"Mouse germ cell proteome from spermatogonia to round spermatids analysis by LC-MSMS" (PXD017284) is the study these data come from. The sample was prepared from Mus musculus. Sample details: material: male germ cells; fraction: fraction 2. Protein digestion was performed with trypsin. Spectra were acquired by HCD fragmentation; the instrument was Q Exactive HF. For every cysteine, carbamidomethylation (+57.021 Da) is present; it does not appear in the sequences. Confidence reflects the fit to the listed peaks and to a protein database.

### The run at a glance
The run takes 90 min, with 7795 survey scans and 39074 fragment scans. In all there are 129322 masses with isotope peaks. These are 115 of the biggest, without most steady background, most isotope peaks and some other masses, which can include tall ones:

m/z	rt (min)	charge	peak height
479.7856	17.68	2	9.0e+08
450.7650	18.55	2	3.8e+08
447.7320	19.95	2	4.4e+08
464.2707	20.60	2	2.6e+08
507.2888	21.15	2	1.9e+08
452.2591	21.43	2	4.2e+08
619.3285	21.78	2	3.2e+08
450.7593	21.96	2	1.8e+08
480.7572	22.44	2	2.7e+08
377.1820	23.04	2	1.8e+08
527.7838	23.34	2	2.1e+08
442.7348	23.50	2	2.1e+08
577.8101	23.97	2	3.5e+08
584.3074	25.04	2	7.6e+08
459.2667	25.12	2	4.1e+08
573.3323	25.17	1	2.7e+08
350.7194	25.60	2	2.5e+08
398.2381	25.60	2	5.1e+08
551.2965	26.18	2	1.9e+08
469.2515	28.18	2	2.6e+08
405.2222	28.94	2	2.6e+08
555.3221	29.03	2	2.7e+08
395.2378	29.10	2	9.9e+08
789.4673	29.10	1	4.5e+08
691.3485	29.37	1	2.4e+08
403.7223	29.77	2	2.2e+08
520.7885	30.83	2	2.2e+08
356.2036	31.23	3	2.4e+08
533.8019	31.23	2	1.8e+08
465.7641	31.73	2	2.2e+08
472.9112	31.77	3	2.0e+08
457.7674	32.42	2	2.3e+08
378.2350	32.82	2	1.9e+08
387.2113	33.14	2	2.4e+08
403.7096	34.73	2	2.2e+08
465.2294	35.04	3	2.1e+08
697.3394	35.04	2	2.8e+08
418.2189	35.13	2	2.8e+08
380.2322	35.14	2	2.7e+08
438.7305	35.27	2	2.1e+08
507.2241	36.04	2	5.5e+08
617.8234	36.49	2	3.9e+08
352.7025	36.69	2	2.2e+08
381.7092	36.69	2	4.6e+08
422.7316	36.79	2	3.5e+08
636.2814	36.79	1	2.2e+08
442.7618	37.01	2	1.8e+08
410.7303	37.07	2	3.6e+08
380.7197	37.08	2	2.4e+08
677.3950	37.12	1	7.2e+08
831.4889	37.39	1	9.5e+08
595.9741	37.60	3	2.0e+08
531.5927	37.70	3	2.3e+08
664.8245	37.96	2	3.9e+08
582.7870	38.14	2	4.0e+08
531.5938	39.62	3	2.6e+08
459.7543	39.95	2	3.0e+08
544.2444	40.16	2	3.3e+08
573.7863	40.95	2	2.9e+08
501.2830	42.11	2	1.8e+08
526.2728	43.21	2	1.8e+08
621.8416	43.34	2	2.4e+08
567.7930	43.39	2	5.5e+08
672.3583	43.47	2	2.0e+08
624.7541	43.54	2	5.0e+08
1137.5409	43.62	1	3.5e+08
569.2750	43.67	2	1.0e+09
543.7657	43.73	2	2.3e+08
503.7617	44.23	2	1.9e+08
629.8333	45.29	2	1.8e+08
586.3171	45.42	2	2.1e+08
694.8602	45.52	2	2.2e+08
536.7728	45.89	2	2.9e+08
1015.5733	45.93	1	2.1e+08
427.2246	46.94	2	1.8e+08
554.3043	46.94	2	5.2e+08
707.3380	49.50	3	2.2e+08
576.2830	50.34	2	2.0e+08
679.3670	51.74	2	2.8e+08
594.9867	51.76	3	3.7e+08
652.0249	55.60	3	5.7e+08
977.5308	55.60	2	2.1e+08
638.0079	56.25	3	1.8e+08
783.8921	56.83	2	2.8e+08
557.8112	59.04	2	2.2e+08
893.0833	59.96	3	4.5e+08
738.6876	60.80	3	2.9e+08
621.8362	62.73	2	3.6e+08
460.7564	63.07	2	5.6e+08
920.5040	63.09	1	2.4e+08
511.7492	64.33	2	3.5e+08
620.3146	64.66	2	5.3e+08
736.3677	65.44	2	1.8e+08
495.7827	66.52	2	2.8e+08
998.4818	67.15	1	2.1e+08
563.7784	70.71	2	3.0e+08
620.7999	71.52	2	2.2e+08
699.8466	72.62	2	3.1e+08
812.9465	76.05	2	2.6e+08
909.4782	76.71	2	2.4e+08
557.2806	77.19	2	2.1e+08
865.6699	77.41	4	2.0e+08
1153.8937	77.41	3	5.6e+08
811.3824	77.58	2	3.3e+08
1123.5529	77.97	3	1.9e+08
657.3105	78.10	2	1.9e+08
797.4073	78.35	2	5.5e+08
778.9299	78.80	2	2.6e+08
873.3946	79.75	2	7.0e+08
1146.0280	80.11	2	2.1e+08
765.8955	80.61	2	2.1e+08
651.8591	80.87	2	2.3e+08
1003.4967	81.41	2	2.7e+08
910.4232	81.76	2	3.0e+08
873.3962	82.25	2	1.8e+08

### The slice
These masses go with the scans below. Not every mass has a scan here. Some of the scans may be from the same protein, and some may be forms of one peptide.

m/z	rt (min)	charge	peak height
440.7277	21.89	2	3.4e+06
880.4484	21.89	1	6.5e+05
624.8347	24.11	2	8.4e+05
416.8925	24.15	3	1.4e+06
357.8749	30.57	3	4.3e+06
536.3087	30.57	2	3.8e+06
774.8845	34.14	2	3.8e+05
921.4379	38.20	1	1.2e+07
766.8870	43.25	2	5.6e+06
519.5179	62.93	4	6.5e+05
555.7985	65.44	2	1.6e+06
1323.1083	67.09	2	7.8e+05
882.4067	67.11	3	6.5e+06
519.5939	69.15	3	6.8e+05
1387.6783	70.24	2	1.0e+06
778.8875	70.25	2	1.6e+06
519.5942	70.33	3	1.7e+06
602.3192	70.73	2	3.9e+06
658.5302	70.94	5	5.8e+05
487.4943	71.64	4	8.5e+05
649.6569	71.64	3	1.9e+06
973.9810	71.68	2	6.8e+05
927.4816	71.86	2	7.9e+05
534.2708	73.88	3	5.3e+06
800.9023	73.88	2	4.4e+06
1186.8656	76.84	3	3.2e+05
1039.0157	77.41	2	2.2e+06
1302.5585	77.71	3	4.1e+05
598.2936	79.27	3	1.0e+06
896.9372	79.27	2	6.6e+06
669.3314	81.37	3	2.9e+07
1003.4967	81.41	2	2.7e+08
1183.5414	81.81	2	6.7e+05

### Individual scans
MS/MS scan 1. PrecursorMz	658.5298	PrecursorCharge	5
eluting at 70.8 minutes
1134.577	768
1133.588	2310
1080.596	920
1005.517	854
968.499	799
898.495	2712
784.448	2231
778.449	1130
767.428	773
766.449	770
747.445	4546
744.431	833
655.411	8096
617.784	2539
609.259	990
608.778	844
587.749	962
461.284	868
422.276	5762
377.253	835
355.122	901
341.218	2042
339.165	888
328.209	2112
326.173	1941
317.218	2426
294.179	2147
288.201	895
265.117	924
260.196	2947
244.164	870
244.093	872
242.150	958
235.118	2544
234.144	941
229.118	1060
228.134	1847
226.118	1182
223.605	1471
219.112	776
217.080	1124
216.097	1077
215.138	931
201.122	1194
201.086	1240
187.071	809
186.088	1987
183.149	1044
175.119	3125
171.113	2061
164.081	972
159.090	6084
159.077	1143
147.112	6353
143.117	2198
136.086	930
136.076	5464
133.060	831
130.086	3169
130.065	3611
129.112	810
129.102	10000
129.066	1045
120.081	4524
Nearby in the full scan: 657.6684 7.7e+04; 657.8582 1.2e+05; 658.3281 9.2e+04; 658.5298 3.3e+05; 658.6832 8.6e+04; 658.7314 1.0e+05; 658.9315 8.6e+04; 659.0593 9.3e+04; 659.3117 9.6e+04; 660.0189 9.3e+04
Peak labels: -
Match: none found

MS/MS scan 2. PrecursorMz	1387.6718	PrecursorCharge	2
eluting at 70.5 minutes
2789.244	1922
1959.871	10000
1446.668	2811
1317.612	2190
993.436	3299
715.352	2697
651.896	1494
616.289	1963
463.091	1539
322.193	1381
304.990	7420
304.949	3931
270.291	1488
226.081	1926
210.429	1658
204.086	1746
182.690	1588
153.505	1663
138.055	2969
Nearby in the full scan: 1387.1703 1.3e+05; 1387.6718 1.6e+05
Peak labels: {"322.193": "y2 +FR", "993.436": "y8", "1446.668": "y13", "1959.871": "y18", "616.289": "b6", "715.352": "b7 +V"}
Match: VTSAEQVVPSLDTPEGAVPCETPSFR picked at isotope +1
Posterior probability: 0.60
Could also be: none of these (confidence 0.40)
Source protein: RNA polymerase II-associated protein 1 (Rpap1, Q80TE0), if the peptide is right

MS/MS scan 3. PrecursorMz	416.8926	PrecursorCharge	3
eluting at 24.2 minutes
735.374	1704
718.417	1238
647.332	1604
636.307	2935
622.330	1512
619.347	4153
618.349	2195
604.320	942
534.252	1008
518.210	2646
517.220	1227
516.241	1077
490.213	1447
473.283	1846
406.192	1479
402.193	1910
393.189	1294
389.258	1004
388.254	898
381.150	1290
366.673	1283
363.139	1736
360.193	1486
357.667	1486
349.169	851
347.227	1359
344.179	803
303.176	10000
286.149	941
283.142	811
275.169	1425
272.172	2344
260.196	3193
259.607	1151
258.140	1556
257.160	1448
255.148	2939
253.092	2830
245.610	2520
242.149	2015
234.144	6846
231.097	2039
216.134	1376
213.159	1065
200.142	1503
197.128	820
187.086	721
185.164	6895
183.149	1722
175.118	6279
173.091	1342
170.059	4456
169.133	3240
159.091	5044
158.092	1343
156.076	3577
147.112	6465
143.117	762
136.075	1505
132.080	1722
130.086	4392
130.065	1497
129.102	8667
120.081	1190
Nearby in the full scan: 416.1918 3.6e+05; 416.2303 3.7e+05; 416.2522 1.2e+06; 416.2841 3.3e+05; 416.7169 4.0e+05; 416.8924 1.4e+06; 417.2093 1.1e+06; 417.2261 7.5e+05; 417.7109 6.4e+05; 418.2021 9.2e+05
Peak labels: {"147.112": "y1 +K", "234.144": "y2 +S", "347.227": "y3 +L", "253.092": "b2 +HD", "381.150": "b3 +Q", "518.210": "b4 +H", "259.607": "b4++", "366.673": "b6++ +IT", "402.193": "b7++ +A", "129.102": "y1-H2O", "130.086": "y1-NH3", "216.134": "y2-H2O", "363.139": "b3-H2O", "357.667": "b6-H2O++", "393.189": "b7-H2O++", "490.213": "a4"}
Match: HDQHITAVLSK
Posterior probability: 0.99
Source protein: RNA polymerase II-associated protein 1 (Rpap1, Q80TE0)

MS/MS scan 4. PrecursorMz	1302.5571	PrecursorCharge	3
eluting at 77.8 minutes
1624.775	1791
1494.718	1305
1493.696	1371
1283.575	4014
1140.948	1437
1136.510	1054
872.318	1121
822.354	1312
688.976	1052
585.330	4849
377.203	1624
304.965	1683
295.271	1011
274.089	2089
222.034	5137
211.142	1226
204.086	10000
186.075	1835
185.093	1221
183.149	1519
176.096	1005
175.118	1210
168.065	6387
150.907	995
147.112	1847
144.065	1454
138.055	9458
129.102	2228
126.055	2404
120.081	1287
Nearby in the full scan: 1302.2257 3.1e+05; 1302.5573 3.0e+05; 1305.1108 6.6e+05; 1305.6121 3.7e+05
Peak labels: {"147.112": "y1 +K", "377.203": "y3 +TE", "822.354": "b6", "1136.510": "b10", "1283.575": "b11 +F", "1493.696": "b13 +PL", "1624.775": "b14 +M", "129.102": "y1-H2O", "120.081": "immonium F"}
Match: TFSWYHGASVFPLMPSQDDKEDEDEDEELETEK picked at isotope +2
Posterior probability: 0.55
Could also be: none of these (confidence 0.45)
Source protein: RNA polymerase II-associated protein 1 (Rpap1, Q80TE0), if the peptide is right

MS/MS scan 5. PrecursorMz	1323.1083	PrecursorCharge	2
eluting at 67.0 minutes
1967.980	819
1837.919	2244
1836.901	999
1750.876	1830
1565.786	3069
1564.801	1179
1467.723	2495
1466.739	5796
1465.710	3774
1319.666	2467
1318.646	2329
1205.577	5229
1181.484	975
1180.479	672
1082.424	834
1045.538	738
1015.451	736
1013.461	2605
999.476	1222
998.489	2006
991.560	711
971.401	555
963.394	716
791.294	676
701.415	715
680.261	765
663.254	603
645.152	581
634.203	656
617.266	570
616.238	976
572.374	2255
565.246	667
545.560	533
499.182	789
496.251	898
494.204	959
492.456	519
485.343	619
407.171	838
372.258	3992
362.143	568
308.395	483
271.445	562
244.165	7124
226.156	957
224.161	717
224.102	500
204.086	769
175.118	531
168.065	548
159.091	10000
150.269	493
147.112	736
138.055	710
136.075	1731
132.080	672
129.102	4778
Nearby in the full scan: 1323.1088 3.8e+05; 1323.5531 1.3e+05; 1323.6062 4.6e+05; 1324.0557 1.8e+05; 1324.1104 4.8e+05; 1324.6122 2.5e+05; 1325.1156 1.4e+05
Peak labels: {"147.112": "y1 +K", "244.165": "y2 +P", "372.258": "y3 +K", "485.343": "y4 +I", "572.374": "y5 +S", "701.415": "y6 +E", "1045.538": "y9 +SQE", "1205.577": "y10 +C", "1318.646": "y11 +I", "1465.710": "y12 +F", "1564.801": "y13 +V", "1836.901": "y16 +SGQ", "407.171": "b3 +YGW", "494.204": "b4 +S", "565.246": "b5 +A", "680.261": "b6 +D", "1180.479": "b11", "129.102": "y1-H2O", "226.156": "y2-H2O", "791.294": "b7-H2O", "136.075": "immonium Y", "159.091": "immonium W", "1181.484": "b11 iso1"}
Match: YGWSADESGQVFICSQEESIKPK
Posterior probability: 0.99
Source protein: Eukaryotic translation initiation factor 3 subunit K (Eif3k, Q9DBZ5)

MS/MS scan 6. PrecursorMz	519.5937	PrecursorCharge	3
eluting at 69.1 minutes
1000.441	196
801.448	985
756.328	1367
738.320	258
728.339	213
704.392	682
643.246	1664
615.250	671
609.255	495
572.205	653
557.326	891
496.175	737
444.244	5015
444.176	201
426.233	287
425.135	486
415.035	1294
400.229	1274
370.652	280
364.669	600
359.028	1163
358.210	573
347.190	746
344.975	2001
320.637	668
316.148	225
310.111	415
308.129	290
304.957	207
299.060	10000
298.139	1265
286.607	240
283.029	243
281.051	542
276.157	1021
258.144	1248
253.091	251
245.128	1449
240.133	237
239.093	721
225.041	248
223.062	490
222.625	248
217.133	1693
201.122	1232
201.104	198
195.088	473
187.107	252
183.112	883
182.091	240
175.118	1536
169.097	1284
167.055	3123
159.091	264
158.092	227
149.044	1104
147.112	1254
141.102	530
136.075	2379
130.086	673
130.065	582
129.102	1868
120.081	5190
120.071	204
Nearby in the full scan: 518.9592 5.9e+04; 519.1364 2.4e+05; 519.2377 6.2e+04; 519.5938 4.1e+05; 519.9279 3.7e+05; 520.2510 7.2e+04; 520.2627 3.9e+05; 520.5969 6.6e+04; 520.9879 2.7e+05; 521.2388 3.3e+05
Peak labels: {"147.112": "y1 +K", "276.157": "y2 +E", "347.190": "y3 +A", "444.244": "y4 +P", "222.625": "y4++", "557.326": "y5 +L", "704.392": "y6 +F", "801.448": "y7 +P", "572.205": "b5", "286.607": "b5++", "643.246": "b6 +A", "756.328": "b7 +L", "1000.441": "b9 +PF", "129.102": "y1-H2O", "130.086": "y1-NH3", "258.144": "y2-H2O", "426.233": "y4-H2O", "738.320": "b7-H2O", "615.250": "a6", "298.139": "int. PAE", "310.111": "int. N[+0.9840]GH", "358.210": "int. LPF", "120.081": "immonium F"}
Match: FN[+0.9840]GHDALPFLPAEK
Posterior probability: 0.95
Source protein: Histone-lysine N-methyltransferase NSD2 (Nsd2, Q8BVE8)

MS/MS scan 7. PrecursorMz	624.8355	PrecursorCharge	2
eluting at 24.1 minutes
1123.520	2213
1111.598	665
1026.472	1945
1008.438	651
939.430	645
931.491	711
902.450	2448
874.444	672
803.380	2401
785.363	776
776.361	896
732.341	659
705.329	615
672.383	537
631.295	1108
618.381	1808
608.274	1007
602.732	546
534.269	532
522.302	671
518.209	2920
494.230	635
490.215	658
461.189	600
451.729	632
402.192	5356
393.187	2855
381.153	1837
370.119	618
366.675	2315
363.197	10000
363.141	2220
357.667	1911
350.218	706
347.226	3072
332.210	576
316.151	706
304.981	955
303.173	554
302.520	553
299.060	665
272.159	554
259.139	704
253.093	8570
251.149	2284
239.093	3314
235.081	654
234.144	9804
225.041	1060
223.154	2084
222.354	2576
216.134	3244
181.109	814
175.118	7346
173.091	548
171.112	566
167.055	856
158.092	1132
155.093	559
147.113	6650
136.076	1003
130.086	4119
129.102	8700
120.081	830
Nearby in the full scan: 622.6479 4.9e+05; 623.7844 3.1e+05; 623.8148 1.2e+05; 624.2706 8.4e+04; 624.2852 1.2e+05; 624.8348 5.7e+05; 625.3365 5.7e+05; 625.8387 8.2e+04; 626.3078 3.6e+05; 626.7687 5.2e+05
Same neutral mass as scan 3, in a different charge state and at about the same time. The peaks in common include that scan's b2, b3, b4, b6++, b7++, y1, y2 and y3.
Peak labels: {"147.113": "y1 +K", "234.144": "y2 +S", "347.226": "y3 +L", "618.381": "y6 +TAV", "1111.598": "y10", "253.093": "b2 +HD", "381.153": "b3 +Q", "518.209": "b4 +H", "631.295": "b5 +I", "316.151": "b5++", "732.341": "b6 +T", "366.675": "b6++", "803.380": "b7 +A", "402.192": "b7++", "902.450": "b8 +V", "451.729": "b8++", "129.102": "y1-H2O", "130.086": "y1-NH3", "216.134": "y2-H2O", "235.081": "b2-H2O", "363.141": "b3-H2O", "357.667": "b6-H2O++", "785.363": "b7-H2O", "393.187": "b7-H2O++", "490.215": "a4", "171.112": "int. AV", "173.091": "int. TA", "223.154": "int. HI-CO", "251.149": "int. HI", "272.159": "int. TAV"}
Match: HDQHITAVLSK
Posterior probability: 0.99
Source protein: RNA polymerase II-associated protein 1 (Rpap1, Q80TE0)

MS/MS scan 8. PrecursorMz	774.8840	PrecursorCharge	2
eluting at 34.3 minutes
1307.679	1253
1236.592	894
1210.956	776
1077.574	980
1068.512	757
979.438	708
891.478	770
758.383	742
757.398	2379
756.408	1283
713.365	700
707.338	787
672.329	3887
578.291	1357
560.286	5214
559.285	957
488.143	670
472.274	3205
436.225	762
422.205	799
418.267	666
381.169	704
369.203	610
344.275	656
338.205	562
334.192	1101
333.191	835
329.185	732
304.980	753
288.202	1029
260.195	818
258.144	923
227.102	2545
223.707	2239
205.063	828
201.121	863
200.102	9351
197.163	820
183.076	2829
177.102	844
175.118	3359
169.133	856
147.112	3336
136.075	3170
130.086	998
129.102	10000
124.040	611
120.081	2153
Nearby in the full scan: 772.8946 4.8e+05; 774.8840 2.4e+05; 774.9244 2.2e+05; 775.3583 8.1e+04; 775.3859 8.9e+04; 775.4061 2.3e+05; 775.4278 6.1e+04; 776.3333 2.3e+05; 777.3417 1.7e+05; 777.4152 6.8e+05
Peak labels: {"147.112": "y1 +K", "422.205": "y3 +M[+15.9949]Q", "578.291": "y5 +GV", "707.338": "y6 +E", "1236.592": "y11", "200.102": "b2 +AQ", "129.102": "y1-H2O", "130.086": "y1-NH3", "258.144": "y2-NH3", "183.076": "b2-NH3"}
Match: AQLSNSLQEGVM[+15.9949]QK
Posterior probability: 0.90
Source protein: Histone-lysine N-methyltransferase NSD2 (Nsd2, Q8BVE8)

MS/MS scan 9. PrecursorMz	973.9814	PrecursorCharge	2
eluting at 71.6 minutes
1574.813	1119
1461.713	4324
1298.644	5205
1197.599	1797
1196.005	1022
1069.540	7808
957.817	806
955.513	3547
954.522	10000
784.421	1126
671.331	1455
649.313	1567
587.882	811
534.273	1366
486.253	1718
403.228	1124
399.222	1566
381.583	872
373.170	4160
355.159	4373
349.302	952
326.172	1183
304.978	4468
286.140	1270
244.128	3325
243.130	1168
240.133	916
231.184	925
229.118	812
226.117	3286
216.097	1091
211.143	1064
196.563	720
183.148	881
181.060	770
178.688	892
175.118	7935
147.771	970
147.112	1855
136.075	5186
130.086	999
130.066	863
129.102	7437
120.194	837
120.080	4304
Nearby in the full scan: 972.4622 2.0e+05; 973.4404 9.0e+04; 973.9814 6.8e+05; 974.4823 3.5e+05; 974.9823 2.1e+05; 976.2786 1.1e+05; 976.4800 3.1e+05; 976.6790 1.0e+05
Peak labels: {"175.118": "y1 +R", "403.228": "y3 +LD", "534.273": "y4 +M", "671.331": "y5 +H", "784.421": "y6 +L", "954.522": "y8 +GI", "1069.540": "y9 +N[+0.9840]", "1197.599": "y10 +Q", "1298.644": "y11 +T", "1461.713": "y12 +Y", "1574.813": "y13 +L", "244.128": "b2 +DK", "373.170": "b3 +E", "486.253": "b4 +L", "649.313": "b5 +Y", "226.117": "b2-H2O", "355.159": "b3-H2O", "229.118": "int. LD", "286.140": "int. N[+0.9840]GI", "399.222": "int. N[+0.9840]GIL", "136.075": "immonium Y"}
Match: DKELYTQN[+0.9840]GILHMLDR
Posterior probability: 0.98
Source protein: RNA polymerase II subunit A C-terminal domain phosphatase SSU72 (Ssu72, Q9CY97)

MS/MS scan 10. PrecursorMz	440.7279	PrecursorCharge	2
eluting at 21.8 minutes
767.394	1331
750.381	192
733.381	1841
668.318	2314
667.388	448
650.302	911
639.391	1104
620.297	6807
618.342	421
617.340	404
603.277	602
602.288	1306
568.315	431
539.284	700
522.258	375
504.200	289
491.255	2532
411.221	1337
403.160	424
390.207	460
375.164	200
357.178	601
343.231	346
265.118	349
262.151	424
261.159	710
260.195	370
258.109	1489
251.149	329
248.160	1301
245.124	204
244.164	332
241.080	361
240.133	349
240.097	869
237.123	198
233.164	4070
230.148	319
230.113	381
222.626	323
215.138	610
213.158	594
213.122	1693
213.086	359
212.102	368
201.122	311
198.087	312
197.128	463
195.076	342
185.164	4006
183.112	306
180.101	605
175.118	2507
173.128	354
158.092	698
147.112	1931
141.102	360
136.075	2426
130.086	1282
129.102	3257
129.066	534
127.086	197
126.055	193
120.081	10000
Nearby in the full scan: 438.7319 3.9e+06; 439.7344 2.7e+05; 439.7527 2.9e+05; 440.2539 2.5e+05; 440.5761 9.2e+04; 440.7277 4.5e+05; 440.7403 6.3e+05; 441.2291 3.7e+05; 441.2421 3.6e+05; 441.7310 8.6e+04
Peak labels: {"175.118": "y1 +R", "262.151": "y2 +S", "620.297": "y5 +ETQ", "733.381": "y6 +L", "261.159": "b2 +FL", "390.207": "b3 +E", "491.255": "b4 +T", "158.092": "y1-NH3", "245.124": "y2-NH3", "237.123": "y4-H2O++", "603.277": "y5-NH3", "602.288": "b5-NH3", "233.164": "a2", "212.102": "int. TQ-H2O", "230.113": "int. TQ", "120.081": "immonium F"}
Match: FLETQSR
Posterior probability: 0.99
Source protein: Protein Mis18-beta (Oip5, A2AQ14)

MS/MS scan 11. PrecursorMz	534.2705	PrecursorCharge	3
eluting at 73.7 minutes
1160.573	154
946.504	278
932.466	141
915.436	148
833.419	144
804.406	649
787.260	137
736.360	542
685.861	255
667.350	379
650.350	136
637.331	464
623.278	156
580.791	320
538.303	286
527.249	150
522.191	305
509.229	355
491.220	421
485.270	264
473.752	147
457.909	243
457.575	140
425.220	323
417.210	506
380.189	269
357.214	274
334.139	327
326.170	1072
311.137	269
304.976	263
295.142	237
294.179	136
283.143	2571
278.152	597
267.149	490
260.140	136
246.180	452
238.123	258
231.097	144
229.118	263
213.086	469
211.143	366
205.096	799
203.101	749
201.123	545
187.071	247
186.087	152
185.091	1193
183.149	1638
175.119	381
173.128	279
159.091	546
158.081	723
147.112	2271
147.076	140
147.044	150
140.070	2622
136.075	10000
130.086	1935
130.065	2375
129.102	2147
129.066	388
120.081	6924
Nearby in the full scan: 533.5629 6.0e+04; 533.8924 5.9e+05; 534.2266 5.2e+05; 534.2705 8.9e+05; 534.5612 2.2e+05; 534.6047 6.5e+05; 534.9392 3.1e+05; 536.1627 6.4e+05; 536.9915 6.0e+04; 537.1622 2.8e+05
Peak labels: {"147.112": "y1 +K", "278.152": "y2 +M", "425.220": "y3 +F", "538.303": "y4 +L", "667.350": "y5 +E", "804.406": "y6 +H", "932.466": "y7 +Q", "1160.573": "y9 +DL", "580.791": "y9++", "637.331": "y10++ +L", "685.861": "y11++ +P", "457.575": "y11+++", "231.097": "b2 +ET", "129.102": "y1-H2O", "130.086": "y1-NH3", "260.140": "y2-H2O", "915.436": "y7-NH3", "213.086": "b2-H2O", "203.101": "a2", "326.170": "int. PLD", "380.189": "int. HEL", "120.081": "immonium F"}
Match: ETPLDLQHELFMK
Posterior probability: 0.99
Source protein: Chitobiosyldiphosphodolichol beta-mannosyltransferase (Alg1, Q921Q3)

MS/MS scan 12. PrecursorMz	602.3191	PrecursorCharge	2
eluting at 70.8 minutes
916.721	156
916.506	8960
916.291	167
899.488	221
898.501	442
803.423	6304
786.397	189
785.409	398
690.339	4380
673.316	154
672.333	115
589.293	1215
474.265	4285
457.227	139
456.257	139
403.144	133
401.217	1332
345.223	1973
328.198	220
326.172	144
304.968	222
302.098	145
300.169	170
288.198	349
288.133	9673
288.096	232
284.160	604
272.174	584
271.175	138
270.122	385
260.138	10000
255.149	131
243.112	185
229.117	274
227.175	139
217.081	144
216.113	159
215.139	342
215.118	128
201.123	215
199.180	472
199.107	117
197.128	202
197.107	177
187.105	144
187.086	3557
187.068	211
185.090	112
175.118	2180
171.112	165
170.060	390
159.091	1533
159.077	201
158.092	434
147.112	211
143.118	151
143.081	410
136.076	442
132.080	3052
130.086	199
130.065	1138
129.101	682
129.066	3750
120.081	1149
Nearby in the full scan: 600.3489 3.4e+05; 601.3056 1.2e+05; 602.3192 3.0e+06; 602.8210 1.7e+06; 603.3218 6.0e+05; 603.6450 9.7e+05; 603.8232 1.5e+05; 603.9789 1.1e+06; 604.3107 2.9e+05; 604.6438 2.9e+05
Peak labels: {"175.118": "y1 +R", "345.223": "y3 +GL", "474.265": "y4 +E", "589.293": "y5 +D", "690.339": "y6 +T", "803.423": "y7 +L", "916.506": "y8 +L", "288.133": "b2 +TW", "401.217": "b3 +L", "158.092": "y1-NH3", "271.175": "y2-NH3", "328.198": "y3-NH3", "456.257": "y4-H2O", "672.333": "y6-H2O", "673.316": "y6-NH3", "785.409": "y7-H2O", "786.397": "y7-NH3", "898.501": "y8-H2O", "899.488": "y8-NH3", "270.122": "b2-H2O", "260.138": "a2", "143.118": "int. GL-CO", "171.112": "int. GL", "197.128": "int. LT-H2O", "199.180": "int. LL-CO", "215.139": "int. LT", "217.081": "int. TD", "227.175": "int. LL", "272.174": "int. WL-CO", "300.169": "int. WL", "302.098": "int. DEG", "403.144": "int. TDEG", "159.091": "immonium W"}
Match: TWLLTDEGLR
Posterior probability: 0.99
Source protein: RNA polymerase II-associated protein 1 (Rpap1, Q80TE0)

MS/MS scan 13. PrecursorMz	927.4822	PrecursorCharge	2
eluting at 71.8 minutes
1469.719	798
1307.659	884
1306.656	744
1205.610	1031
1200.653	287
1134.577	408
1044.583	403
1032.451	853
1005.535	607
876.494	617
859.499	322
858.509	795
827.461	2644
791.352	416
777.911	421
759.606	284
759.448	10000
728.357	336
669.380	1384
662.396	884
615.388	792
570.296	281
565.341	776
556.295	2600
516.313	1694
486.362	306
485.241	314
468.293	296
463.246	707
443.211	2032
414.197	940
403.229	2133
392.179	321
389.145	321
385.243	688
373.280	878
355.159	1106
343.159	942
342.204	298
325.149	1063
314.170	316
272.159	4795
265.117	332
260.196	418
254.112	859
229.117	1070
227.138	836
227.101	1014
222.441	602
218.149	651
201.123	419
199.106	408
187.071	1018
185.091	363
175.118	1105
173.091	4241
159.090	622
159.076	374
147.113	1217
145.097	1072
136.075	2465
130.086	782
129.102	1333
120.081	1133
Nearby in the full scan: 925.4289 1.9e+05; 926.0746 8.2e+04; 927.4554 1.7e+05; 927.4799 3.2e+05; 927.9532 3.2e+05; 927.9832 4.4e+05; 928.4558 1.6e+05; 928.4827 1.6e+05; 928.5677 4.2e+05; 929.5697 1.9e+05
Peak labels: {"147.113": "y1 +K", "218.149": "y2 +A", "403.229": "y4 +GQ", "516.313": "y5 +I", "876.494": "y8 +NFV", "1005.535": "y9 +E", "1134.577": "y10 +E", "1205.610": "y11 +A", "1306.656": "y12 +T", "1469.719": "y13 +Y", "173.091": "b2 +TA", "272.159": "b3 +V", "385.243": "b4 +I", "129.102": "y1-H2O", "130.086": "y1-NH3", "201.123": "y2-NH3", "145.097": "a2", "120.081": "immonium F", "136.075": "immonium Y", "1307.659": "y12 iso1"}
Match: TAVIYTAEENFVIGQAK
Posterior probability: 0.99
Source protein: Transketolase-like protein 2 (Tktl2, Q9D4D4)
Likely interfering peptide: DLYTDSDWVPPPPPVR (2+), giving y1 175.118, b2 229.117, b3 392.179, y4 468.293, y5 565.341, y6 662.396, y7 759.448

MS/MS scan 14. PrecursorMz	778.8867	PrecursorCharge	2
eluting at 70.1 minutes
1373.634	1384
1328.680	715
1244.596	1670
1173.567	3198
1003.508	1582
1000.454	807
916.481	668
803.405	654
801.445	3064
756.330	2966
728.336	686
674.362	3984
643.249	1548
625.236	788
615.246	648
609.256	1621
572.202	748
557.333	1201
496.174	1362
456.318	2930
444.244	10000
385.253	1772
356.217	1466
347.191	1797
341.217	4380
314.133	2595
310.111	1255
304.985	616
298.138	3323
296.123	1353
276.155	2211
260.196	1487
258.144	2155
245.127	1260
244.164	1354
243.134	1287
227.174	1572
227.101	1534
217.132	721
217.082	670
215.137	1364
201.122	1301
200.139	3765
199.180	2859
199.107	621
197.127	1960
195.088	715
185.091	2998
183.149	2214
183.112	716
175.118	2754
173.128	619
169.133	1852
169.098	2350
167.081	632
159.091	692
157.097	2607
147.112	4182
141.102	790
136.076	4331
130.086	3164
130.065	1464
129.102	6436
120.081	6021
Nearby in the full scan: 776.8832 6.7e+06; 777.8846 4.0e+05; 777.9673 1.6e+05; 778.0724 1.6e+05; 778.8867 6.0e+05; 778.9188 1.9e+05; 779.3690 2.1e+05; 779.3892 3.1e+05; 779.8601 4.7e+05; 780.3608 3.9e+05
The same neutral mass as scan 6, in a different charge state. Shared peaks include scan 6's b7, b9, y1, y2, y3, y4, y5 and y7.
Peak labels: {"147.112": "y1 +K", "276.155": "y2 +E", "347.191": "y3 +A", "444.244": "y4 +P", "557.333": "y5 +L", "801.445": "y7 +PF", "572.202": "b5", "643.249": "b6 +A", "756.330": "b7 +L", "1000.454": "b9 +PF", "129.102": "y1-H2O", "130.086": "y1-NH3", "258.144": "y2-H2O", "625.236": "b6-H2O", "728.336": "a7", "298.138": "int. PAE", "310.111": "int. N[+0.9840]GH", "120.081": "immonium F"}
Match: FN[+0.9840]GHDALPFLPAEK
Posterior probability: 0.95
Source protein: Histone-lysine N-methyltransferase NSD2 (Nsd2, Q8BVE8)

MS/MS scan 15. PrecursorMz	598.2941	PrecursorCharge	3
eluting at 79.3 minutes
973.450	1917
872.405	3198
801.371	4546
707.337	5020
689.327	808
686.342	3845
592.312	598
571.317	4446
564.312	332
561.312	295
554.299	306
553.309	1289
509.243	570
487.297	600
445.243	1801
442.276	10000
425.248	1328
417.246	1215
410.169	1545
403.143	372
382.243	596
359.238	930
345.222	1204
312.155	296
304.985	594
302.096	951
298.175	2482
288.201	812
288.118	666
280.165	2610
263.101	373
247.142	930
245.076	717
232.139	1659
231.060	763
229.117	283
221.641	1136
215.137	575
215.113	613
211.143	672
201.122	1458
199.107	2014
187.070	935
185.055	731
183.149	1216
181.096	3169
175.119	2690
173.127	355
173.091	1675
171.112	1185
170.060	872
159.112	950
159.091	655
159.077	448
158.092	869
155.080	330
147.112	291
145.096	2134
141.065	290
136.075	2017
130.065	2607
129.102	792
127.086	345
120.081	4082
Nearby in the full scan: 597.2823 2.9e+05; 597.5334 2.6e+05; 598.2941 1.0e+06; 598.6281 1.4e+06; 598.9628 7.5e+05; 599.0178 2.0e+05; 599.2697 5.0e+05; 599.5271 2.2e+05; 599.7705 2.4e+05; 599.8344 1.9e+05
Peak labels: {"175.119": "y1 +R", "232.139": "y2 +G", "345.222": "y3 +L", "442.276": "y4 +P", "221.641": "y4++", "571.317": "y5 +E", "686.342": "y6 +D", "801.371": "y7 +D", "872.405": "y8 +A", "973.450": "y9 +T", "199.107": "b2 +PT", "298.175": "b3 +V", "445.243": "b4 +F", "592.312": "b5 +F", "707.337": "b6 +D", "158.092": "y1-NH3", "215.113": "y2-NH3", "425.248": "y4-NH3", "553.309": "y5-H2O", "181.096": "b2-H2O", "280.165": "b3-H2O", "689.327": "b6-H2O", "171.112": "a2", "417.246": "a4", "564.312": "a5", "145.096": "int. TA-CO", "155.080": "int. TA-H2O", "159.077": "int. AD-CO", "173.091": "int. TA", "173.127": "int. TV-CO", "183.149": "int. PL-CO", "187.070": "int. AD", "201.122": "int. TV", "211.143": "int. PL", "215.137": "int. IT", "229.117": "int. DI", "231.060": "int. DD", "245.076": "int. DE", "247.142": "int. VF", "263.101": "int. FD", "288.118": "int. TAD", "302.096": "int. ADD", "403.143": "int. TADD", "410.169": "int. FFD", "120.081": "immonium F"}
Match: PTVFFDITADDEPLGR
Posterior probability: 0.99
Source protein: Peptidyl-prolyl cis-trans isomerase A (Ppia, P17742)

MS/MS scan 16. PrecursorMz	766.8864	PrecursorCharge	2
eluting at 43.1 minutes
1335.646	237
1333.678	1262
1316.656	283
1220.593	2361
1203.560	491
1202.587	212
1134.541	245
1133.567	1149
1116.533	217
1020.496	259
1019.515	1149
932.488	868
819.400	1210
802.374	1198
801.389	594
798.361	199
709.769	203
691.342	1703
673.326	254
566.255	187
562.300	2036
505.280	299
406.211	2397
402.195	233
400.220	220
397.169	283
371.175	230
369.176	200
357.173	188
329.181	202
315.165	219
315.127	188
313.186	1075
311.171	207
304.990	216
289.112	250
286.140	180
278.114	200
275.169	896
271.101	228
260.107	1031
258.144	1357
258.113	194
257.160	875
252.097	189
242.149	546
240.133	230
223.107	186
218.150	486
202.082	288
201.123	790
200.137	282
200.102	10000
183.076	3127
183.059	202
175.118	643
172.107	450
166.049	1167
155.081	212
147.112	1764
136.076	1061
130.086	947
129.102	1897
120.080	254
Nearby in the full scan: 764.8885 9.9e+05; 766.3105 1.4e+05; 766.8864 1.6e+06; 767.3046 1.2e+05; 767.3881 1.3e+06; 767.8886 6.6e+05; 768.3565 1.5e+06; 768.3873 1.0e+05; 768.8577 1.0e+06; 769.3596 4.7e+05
Compared with scan 8, this peptide measures about 16.00 Da lighter. Shared peaks include that scan's b2 and y1. Shifted by that mass: that scan's y3 to 406.211, y5 to 562.300, y6 to 691.342, y11 to 1220.593.
Peak labels: {"147.112": "y1 +K", "275.169": "y2 +Q", "406.211": "y3 +M", "505.280": "y4 +V", "562.300": "y5 +G", "691.342": "y6 +E", "819.400": "y7 +Q", "932.488": "y8 +L", "1019.515": "y9 +S", "1133.567": "y10 +N", "1220.593": "y11 +S", "1333.678": "y12 +L", "200.102": "b2 +AQ", "313.186": "b3 +L", "400.220": "b4 +S", "129.102": "y1-H2O", "130.086": "y1-NH3", "257.160": "y2-H2O", "258.144": "y2-NH3", "673.326": "y6-H2O", "801.389": "y7-H2O", "802.374": "y7-NH3", "1116.533": "y10-NH3", "1202.587": "y11-H2O", "1203.560": "y11-NH3", "1316.656": "y12-NH3", "183.076": "b2-NH3", "172.107": "a2", "201.123": "int. LS", "202.082": "int. SN", "242.149": "int. QL", "260.107": "int. MQ", "271.101": "int. SNS-H2O", "286.140": "int. EGV", "289.112": "int. SNS", "311.171": "int. QLS-H2O", "315.127": "int. QEG", "315.165": "int. LSN", "329.181": "int. QLS", "402.195": "int. LSNS"}
Match: AQLSNSLQEGVMQK
Posterior probability: 0.99
Source protein: Histone-lysine N-methyltransferase NSD2 (Nsd2, Q8BVE8)

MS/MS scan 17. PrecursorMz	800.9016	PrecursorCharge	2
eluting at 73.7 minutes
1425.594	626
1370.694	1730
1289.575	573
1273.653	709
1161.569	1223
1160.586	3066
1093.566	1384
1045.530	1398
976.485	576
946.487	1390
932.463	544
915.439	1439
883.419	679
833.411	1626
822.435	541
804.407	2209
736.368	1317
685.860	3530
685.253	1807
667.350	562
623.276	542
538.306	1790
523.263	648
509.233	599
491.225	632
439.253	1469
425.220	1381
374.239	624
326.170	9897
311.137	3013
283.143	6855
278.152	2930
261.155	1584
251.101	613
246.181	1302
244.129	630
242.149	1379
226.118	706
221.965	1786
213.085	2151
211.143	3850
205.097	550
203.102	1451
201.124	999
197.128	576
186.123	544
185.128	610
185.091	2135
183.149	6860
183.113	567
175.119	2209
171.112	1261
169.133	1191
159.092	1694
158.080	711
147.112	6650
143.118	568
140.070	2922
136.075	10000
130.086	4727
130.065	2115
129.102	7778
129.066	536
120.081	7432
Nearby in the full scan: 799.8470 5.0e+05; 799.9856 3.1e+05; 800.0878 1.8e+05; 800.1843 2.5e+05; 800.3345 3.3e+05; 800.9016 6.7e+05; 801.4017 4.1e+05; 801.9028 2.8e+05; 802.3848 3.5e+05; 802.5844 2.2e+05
The same neutral mass as scan 11, at another charge and at about the same time. The peaks in common include scan 11's y2, y3, y4, y5, y6, y7, y9 and y11++.
Peak labels: {"147.112": "y1 +K", "278.152": "y2 +M", "425.220": "y3 +F", "538.306": "y4 +L", "667.350": "y5 +E", "804.407": "y6 +H", "932.463": "y7 +Q", "1045.530": "y8 +L", "1160.586": "y9 +D", "1273.653": "y10 +L", "1370.694": "y11 +P", "685.860": "y11++", "129.102": "y1-H2O", "130.086": "y1-NH3", "915.439": "y7-NH3", "213.085": "b2-H2O", "203.102": "a2", "326.170": "int. PLD", "439.253": "int. PLDL", "120.081": "immonium F"}
Match: ETPLDLQHELFMK
Posterior probability: 0.99
Source protein: Chitobiosyldiphosphodolichol beta-mannosyltransferase (Alg1, Q921Q3)

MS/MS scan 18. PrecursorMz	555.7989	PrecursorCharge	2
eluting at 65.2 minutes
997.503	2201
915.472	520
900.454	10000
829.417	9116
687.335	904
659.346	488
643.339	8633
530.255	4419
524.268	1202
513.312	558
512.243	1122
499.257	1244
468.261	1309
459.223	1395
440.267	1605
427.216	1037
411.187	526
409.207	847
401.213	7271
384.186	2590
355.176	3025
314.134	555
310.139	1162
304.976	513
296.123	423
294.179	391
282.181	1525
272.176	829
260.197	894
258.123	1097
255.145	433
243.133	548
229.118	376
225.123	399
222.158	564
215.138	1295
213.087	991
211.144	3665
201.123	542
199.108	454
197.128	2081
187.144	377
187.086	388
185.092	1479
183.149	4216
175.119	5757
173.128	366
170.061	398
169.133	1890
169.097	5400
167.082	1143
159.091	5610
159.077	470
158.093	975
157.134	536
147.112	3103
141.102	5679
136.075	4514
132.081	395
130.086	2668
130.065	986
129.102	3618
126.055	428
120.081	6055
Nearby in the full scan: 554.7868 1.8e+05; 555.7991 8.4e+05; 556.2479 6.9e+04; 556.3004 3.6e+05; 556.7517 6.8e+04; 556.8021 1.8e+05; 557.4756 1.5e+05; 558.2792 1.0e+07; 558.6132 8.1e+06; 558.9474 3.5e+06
Peak labels: {"175.119": "y1 +R", "401.213": "y3 +PE", "530.255": "y4 +E", "643.339": "y5 +L", "829.417": "y6 +W", "900.454": "y7 +A", "997.503": "y8 +P", "499.257": "y8++", "211.144": "b2 +LP", "282.181": "b3 +A", "468.261": "b4 +W", "158.093": "y1-NH3", "384.186": "y3-NH3", "512.243": "y4-H2O", "183.149": "a2", "440.267": "a4", "141.102": "int. PA-CO", "169.097": "int. PA", "215.138": "int. LE-CO", "225.123": "int. LE-H2O", "243.133": "int. LE", "258.123": "int. AW", "355.176": "int. PAW", "159.091": "immonium W"}
Match: LPAWLEPER
Posterior probability: 0.99
Source protein: Protein Mis18-beta (Oip5, A2AQ14)

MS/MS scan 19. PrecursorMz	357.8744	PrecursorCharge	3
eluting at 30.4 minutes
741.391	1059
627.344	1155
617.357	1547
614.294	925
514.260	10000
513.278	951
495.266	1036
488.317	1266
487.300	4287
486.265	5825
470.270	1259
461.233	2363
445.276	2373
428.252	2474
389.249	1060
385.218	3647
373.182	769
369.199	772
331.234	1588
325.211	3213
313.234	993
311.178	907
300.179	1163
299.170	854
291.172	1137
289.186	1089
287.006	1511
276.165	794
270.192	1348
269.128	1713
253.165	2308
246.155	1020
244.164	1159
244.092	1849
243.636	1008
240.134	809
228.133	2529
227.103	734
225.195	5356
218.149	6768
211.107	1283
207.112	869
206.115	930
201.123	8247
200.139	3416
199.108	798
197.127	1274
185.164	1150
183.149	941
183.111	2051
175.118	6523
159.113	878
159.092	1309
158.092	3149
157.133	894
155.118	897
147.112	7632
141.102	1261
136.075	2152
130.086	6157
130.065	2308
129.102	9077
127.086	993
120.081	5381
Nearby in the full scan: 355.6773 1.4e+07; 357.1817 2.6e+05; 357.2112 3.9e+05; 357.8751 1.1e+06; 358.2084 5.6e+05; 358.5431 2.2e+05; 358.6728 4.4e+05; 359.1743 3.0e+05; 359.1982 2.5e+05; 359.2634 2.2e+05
Peak labels: {"147.112": "y1 +K", "218.149": "y2 +A", "331.234": "y3 +L", "445.276": "y4 +N", "270.192": "b2 +LR", "385.218": "b3 +D", "514.260": "b4 +E", "627.344": "b5 +I", "741.391": "b6 +N", "129.102": "y1-H2O", "130.086": "y1-NH3", "200.139": "y2-H2O", "201.123": "y2-NH3", "428.252": "y4-NH3", "253.165": "b2-NH3", "127.086": "b2-NH3++", "486.265": "a4", "299.170": "int. NLA"}
Match: LRDEINLAK
Posterior probability: 0.99
Source protein: Stromal interaction molecule 1 (Stim1, P70302)

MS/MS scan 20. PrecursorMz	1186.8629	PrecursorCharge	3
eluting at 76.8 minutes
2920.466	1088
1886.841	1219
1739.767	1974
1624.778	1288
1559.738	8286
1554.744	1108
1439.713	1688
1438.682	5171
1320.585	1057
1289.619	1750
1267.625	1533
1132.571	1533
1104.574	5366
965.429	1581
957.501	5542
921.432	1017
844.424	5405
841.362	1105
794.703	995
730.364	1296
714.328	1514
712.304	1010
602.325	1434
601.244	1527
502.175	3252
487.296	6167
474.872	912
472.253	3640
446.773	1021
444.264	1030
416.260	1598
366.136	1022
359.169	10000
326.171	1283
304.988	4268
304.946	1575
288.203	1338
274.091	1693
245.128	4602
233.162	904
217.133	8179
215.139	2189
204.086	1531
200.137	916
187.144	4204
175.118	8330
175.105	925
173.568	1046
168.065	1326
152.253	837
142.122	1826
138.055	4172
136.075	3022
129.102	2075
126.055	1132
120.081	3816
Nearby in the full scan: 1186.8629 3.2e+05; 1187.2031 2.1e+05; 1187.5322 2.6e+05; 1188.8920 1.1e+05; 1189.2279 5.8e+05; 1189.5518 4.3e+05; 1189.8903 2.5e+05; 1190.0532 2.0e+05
Peak labels: {"175.118": "y1 +R", "288.203": "y2 +I", "416.260": "y3 +Q", "487.296": "y4 +A", "602.325": "y5 +D", "844.424": "y7 +NQ", "957.501": "y8 +L", "1104.574": "y9 +F", "1267.625": "y10 +Y", "1438.682": "y12 +GN", "1624.778": "y14 +AD", "1739.767": "y15 +D", "1886.841": "y16 +F", "215.139": "b2 +IT", "187.144": "a2", "217.133": "int. PF-CO", "245.128": "int. PF", "359.169": "int. PFN", "472.253": "int. PFNL", "120.081": "immonium F", "136.075": "immonium Y"}
Match: ITPFNLQEEM[+15.9949]EEGHFDADGNYFLNQDAQIR picked at isotope +1
Posterior probability: 0.85
Could also be: none of these (confidence 0.15)
Source protein: CD2 antigen cytoplasmic tail-binding protein 2 (Cd2bp2, Q9CWK3)

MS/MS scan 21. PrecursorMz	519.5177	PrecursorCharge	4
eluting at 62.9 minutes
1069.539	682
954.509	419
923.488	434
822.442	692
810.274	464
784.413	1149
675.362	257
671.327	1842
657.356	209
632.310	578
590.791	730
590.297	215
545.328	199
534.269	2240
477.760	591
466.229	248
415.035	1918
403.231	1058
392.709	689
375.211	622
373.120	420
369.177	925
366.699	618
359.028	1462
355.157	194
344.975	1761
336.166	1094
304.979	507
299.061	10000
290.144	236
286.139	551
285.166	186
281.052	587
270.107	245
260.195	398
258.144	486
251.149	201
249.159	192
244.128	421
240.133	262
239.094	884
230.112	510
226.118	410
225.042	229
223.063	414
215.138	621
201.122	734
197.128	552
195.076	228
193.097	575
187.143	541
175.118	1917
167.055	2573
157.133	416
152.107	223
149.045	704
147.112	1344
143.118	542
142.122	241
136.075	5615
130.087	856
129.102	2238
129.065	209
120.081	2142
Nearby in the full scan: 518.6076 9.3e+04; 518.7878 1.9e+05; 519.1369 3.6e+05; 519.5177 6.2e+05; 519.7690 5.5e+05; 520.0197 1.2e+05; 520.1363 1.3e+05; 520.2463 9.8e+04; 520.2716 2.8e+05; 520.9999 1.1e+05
Against scan 9, this peptide measures about 128.09 Da heavier. The peaks in common include scan 9's y1, y3, y4, y5, y6, y8 and y9.
Peak labels: {"175.118": "y1 +R", "290.144": "y2 +D", "403.231": "y3 +L", "534.269": "y4 +M", "671.327": "y5 +H", "336.166": "y5++", "784.413": "y6 +L", "392.709": "y6++", "954.509": "y8 +GI", "477.760": "y8++", "1069.539": "y9 +N[+0.9840]", "244.128": "b2 +KD", "590.297": "y10-H2O++", "590.791": "y10-NH3++", "226.118": "b2-H2O", "286.139": "int. N[+0.9840]GI", "136.075": "immonium Y"}
Match: KDKELYTQN[+0.9840]GILHMLDR
Posterior probability: 0.90
Source protein: RNA polymerase II subunit A C-terminal domain phosphatase SSU72 (Ssu72, Q9CY97)

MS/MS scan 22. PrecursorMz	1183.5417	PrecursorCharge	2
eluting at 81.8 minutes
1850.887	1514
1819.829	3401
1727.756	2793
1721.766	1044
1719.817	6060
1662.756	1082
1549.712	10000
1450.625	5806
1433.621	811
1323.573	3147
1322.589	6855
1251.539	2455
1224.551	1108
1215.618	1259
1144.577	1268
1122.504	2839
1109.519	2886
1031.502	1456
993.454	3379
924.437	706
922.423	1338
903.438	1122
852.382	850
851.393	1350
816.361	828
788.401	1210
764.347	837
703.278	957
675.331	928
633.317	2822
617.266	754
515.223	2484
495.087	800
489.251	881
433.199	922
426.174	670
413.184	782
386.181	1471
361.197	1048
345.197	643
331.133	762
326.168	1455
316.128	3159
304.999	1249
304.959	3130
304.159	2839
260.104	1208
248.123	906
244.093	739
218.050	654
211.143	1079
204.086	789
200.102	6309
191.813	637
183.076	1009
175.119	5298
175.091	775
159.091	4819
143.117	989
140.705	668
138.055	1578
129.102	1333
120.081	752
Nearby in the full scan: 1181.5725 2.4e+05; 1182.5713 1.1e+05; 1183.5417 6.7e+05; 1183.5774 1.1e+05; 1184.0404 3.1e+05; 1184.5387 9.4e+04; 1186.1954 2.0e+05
Peak labels: {"175.119": "y1 +R", "304.159": "y2 +E", "433.199": "y3 +E", "633.317": "y5 +SI", "764.347": "y6 +M", "851.393": "y7 +S", "922.423": "y8 +A", "993.454": "y9 +A", "1122.504": "y10 +E", "1251.539": "y11 +E", "1322.589": "y12 +A", "1450.625": "y13 +Q", "1549.712": "y14 +V", "1719.817": "y16 +GI", "1850.887": "y17 +M", "200.102": "b2 +AQ", "386.181": "b3 +W", "515.223": "b4 +E", "703.278": "b6 +MG", "816.361": "b7 +I", "1819.829": "b17", "617.266": "y11-H2O++", "1433.621": "y13-NH3", "183.076": "b2-NH3", "316.128": "int. WE", "159.091": "immonium W"}
Match: AQWEMGIVQAEEAASMSIEER picked at isotope +1
Posterior probability: 0.99
Source protein: Histone-lysine N-methyltransferase NSD2 (Nsd2, Q8BVE8)

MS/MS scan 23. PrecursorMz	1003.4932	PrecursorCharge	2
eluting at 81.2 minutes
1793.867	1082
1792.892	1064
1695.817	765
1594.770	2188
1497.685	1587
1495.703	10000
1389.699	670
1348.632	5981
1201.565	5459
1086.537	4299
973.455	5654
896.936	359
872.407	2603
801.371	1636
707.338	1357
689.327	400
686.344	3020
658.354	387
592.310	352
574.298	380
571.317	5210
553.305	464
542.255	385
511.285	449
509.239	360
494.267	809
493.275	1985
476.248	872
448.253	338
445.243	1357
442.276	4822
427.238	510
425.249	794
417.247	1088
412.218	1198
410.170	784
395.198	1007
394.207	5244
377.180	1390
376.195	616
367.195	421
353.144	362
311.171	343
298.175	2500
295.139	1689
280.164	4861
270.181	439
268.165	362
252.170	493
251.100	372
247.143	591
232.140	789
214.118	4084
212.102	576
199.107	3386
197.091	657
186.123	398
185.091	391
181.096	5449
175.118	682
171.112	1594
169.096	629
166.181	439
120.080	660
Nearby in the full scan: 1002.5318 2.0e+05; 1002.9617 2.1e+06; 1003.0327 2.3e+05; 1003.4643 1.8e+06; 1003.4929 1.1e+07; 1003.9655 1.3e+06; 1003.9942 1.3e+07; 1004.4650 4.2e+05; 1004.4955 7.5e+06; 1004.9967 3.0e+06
Compared with scan 15, this peptide measures about 213.11 Da heavier. Shared peaks include scan 15's y1, y2, y4, y5, y6, y7, y8 and y9. Moved by the same mass: scan 15's b2 to 412.218 (b4 here), b3 to 511.285 (b5 here), b4 to 658.354 (b6 here).
Peak labels: {"175.118": "y1 +R", "232.140": "y2 +G", "442.276": "y4 +PL", "571.317": "y5 +E", "686.344": "y6 +D", "801.371": "y7 +D", "872.407": "y8 +A", "973.455": "y9 +T", "1086.537": "y10 +I", "1201.565": "y11 +D", "1348.632": "y12 +F", "1495.703": "y13 +F", "1594.770": "y14 +V", "1695.817": "y15 +T", "896.936": "y16++ +P", "214.118": "b2 +VN", "311.171": "b3 +P", "412.218": "b4 +T", "511.285": "b5 +V", "658.354": "b6 +F", "425.249": "y4-NH3", "553.305": "y5-H2O", "197.091": "b2-NH3", "394.207": "b4-H2O", "493.275": "b5-H2O", "186.123": "a2", "171.112": "int. LG", "181.096": "int. PT-H2O", "199.107": "int. PT", "212.102": "int. NP", "247.143": "int. VF", "268.165": "int. PLG", "280.164": "int. PTV-H2O", "298.175": "int. PTV", "410.170": "int. FFD", "445.243": "int. PTVF", "509.239": "int. VFFD", "592.310": "int. PTVFF", "707.338": "int. PTVFFD", "120.080": "immonium F"}
Match: VNPTVFFDITADDEPLGR
Posterior probability: 0.99
Source protein: Peptidyl-prolyl cis-trans isomerase A (Ppia, P17742)

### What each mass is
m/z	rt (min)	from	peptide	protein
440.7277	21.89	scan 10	FLETQSR	Oip5
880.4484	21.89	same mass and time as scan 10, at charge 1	FLETQSR	Oip5
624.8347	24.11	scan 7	HDQHITAVLSK	Rpap1
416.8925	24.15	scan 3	HDQHITAVLSK	Rpap1
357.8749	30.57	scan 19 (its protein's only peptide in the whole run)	LRDEINLAK	Stim1 (rests on one peptide)
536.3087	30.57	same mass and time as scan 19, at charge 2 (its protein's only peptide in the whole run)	LRDEINLAK	Stim1 (rests on one peptide)
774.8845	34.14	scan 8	AQLSNSLQEGVM[+15.9949]QK	Nsd2
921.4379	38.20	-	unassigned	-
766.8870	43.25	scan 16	AQLSNSLQEGVMQK	Nsd2
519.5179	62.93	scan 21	KDKELYTQN[+0.9840]GILHMLDR	Ssu72
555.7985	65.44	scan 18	LPAWLEPER	Oip5
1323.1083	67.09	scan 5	YGWSADESGQVFICSQEESIKPK	Eif3k
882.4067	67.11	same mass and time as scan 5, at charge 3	YGWSADESGQVFICSQEESIKPK	Eif3k
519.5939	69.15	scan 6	FN[+0.9840]GHDALPFLPAEK	Nsd2
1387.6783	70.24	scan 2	VTSAEQVVPSLDTPEGAVPCETPSFR picked at isotope +1 (uncertain)	Rpap1, if the peptide is right
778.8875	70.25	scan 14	FN[+0.9840]GHDALPFLPAEK	Nsd2
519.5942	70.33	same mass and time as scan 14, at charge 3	FN[+0.9840]GHDALPFLPAEK	Nsd2
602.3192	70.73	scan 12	TWLLTDEGLR	Rpap1
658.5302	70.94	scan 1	unassigned	-
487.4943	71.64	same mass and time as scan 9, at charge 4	DKELYTQN[+0.9840]GILHMLDR	Ssu72
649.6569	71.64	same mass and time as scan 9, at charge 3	DKELYTQN[+0.9840]GILHMLDR	Ssu72
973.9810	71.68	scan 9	DKELYTQN[+0.9840]GILHMLDR	Ssu72
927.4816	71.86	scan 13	TAVIYTAEENFVIGQAK	Tktl2
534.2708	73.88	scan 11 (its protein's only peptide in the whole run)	ETPLDLQHELFMK	Alg1 (rests on one peptide)
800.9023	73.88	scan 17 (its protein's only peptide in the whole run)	ETPLDLQHELFMK	Alg1 (rests on one peptide)
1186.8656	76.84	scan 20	ITPFNLQEEM[+15.9949]EEGHFDADGNYFLNQDAQIR picked at isotope +1	Cd2bp2
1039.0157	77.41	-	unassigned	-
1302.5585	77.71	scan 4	TFSWYHGASVFPLMPSQDDKEDEDEDEELETEK picked at isotope +2 (uncertain)	Rpap1, if the peptide is right
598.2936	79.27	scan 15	PTVFFDITADDEPLGR	Ppia
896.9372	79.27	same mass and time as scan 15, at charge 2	PTVFFDITADDEPLGR	Ppia
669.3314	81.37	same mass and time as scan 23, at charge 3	VNPTVFFDITADDEPLGR	Ppia
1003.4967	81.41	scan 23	VNPTVFFDITADDEPLGR	Ppia
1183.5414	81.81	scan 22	AQWEMGIVQAEEAASMSIEER picked at isotope +1	Nsd2

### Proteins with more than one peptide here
- Scans 3, 7 and 12: 2 peptides of RNA polymerase II-associated protein 1 (Rpap1, Q80TE0). These scans cover residues 98-108 and 1354-1363 of its 1409 residues. Scans 2 and 4 may belong here too.
- Scans 6, 8, 14, 16 and 22: 3 peptides of Histone-lysine N-methyltransferase NSD2 (Nsd2, Q8BVE8). These scans cover residues 51-78 and 320-340 of its 1365 residues.
- Scans 9 and 21: 2 peptides of RNA polymerase II subunit A C-terminal domain phosphatase SSU72 (Ssu72, Q9CY97). These scans cover residues 71-87 of its 194 residues.
- Scans 10 and 18: 2 peptides of Protein Mis18-beta (Oip5, A2AQ14). These scans cover residues 11-17 and 60-68 of its 241 residues.
- Scans 15 and 23: 2 peptides of Peptidyl-prolyl cis-trans isomerase A (Ppia, P17742). These scans cover residues 2-19 of its 164 residues.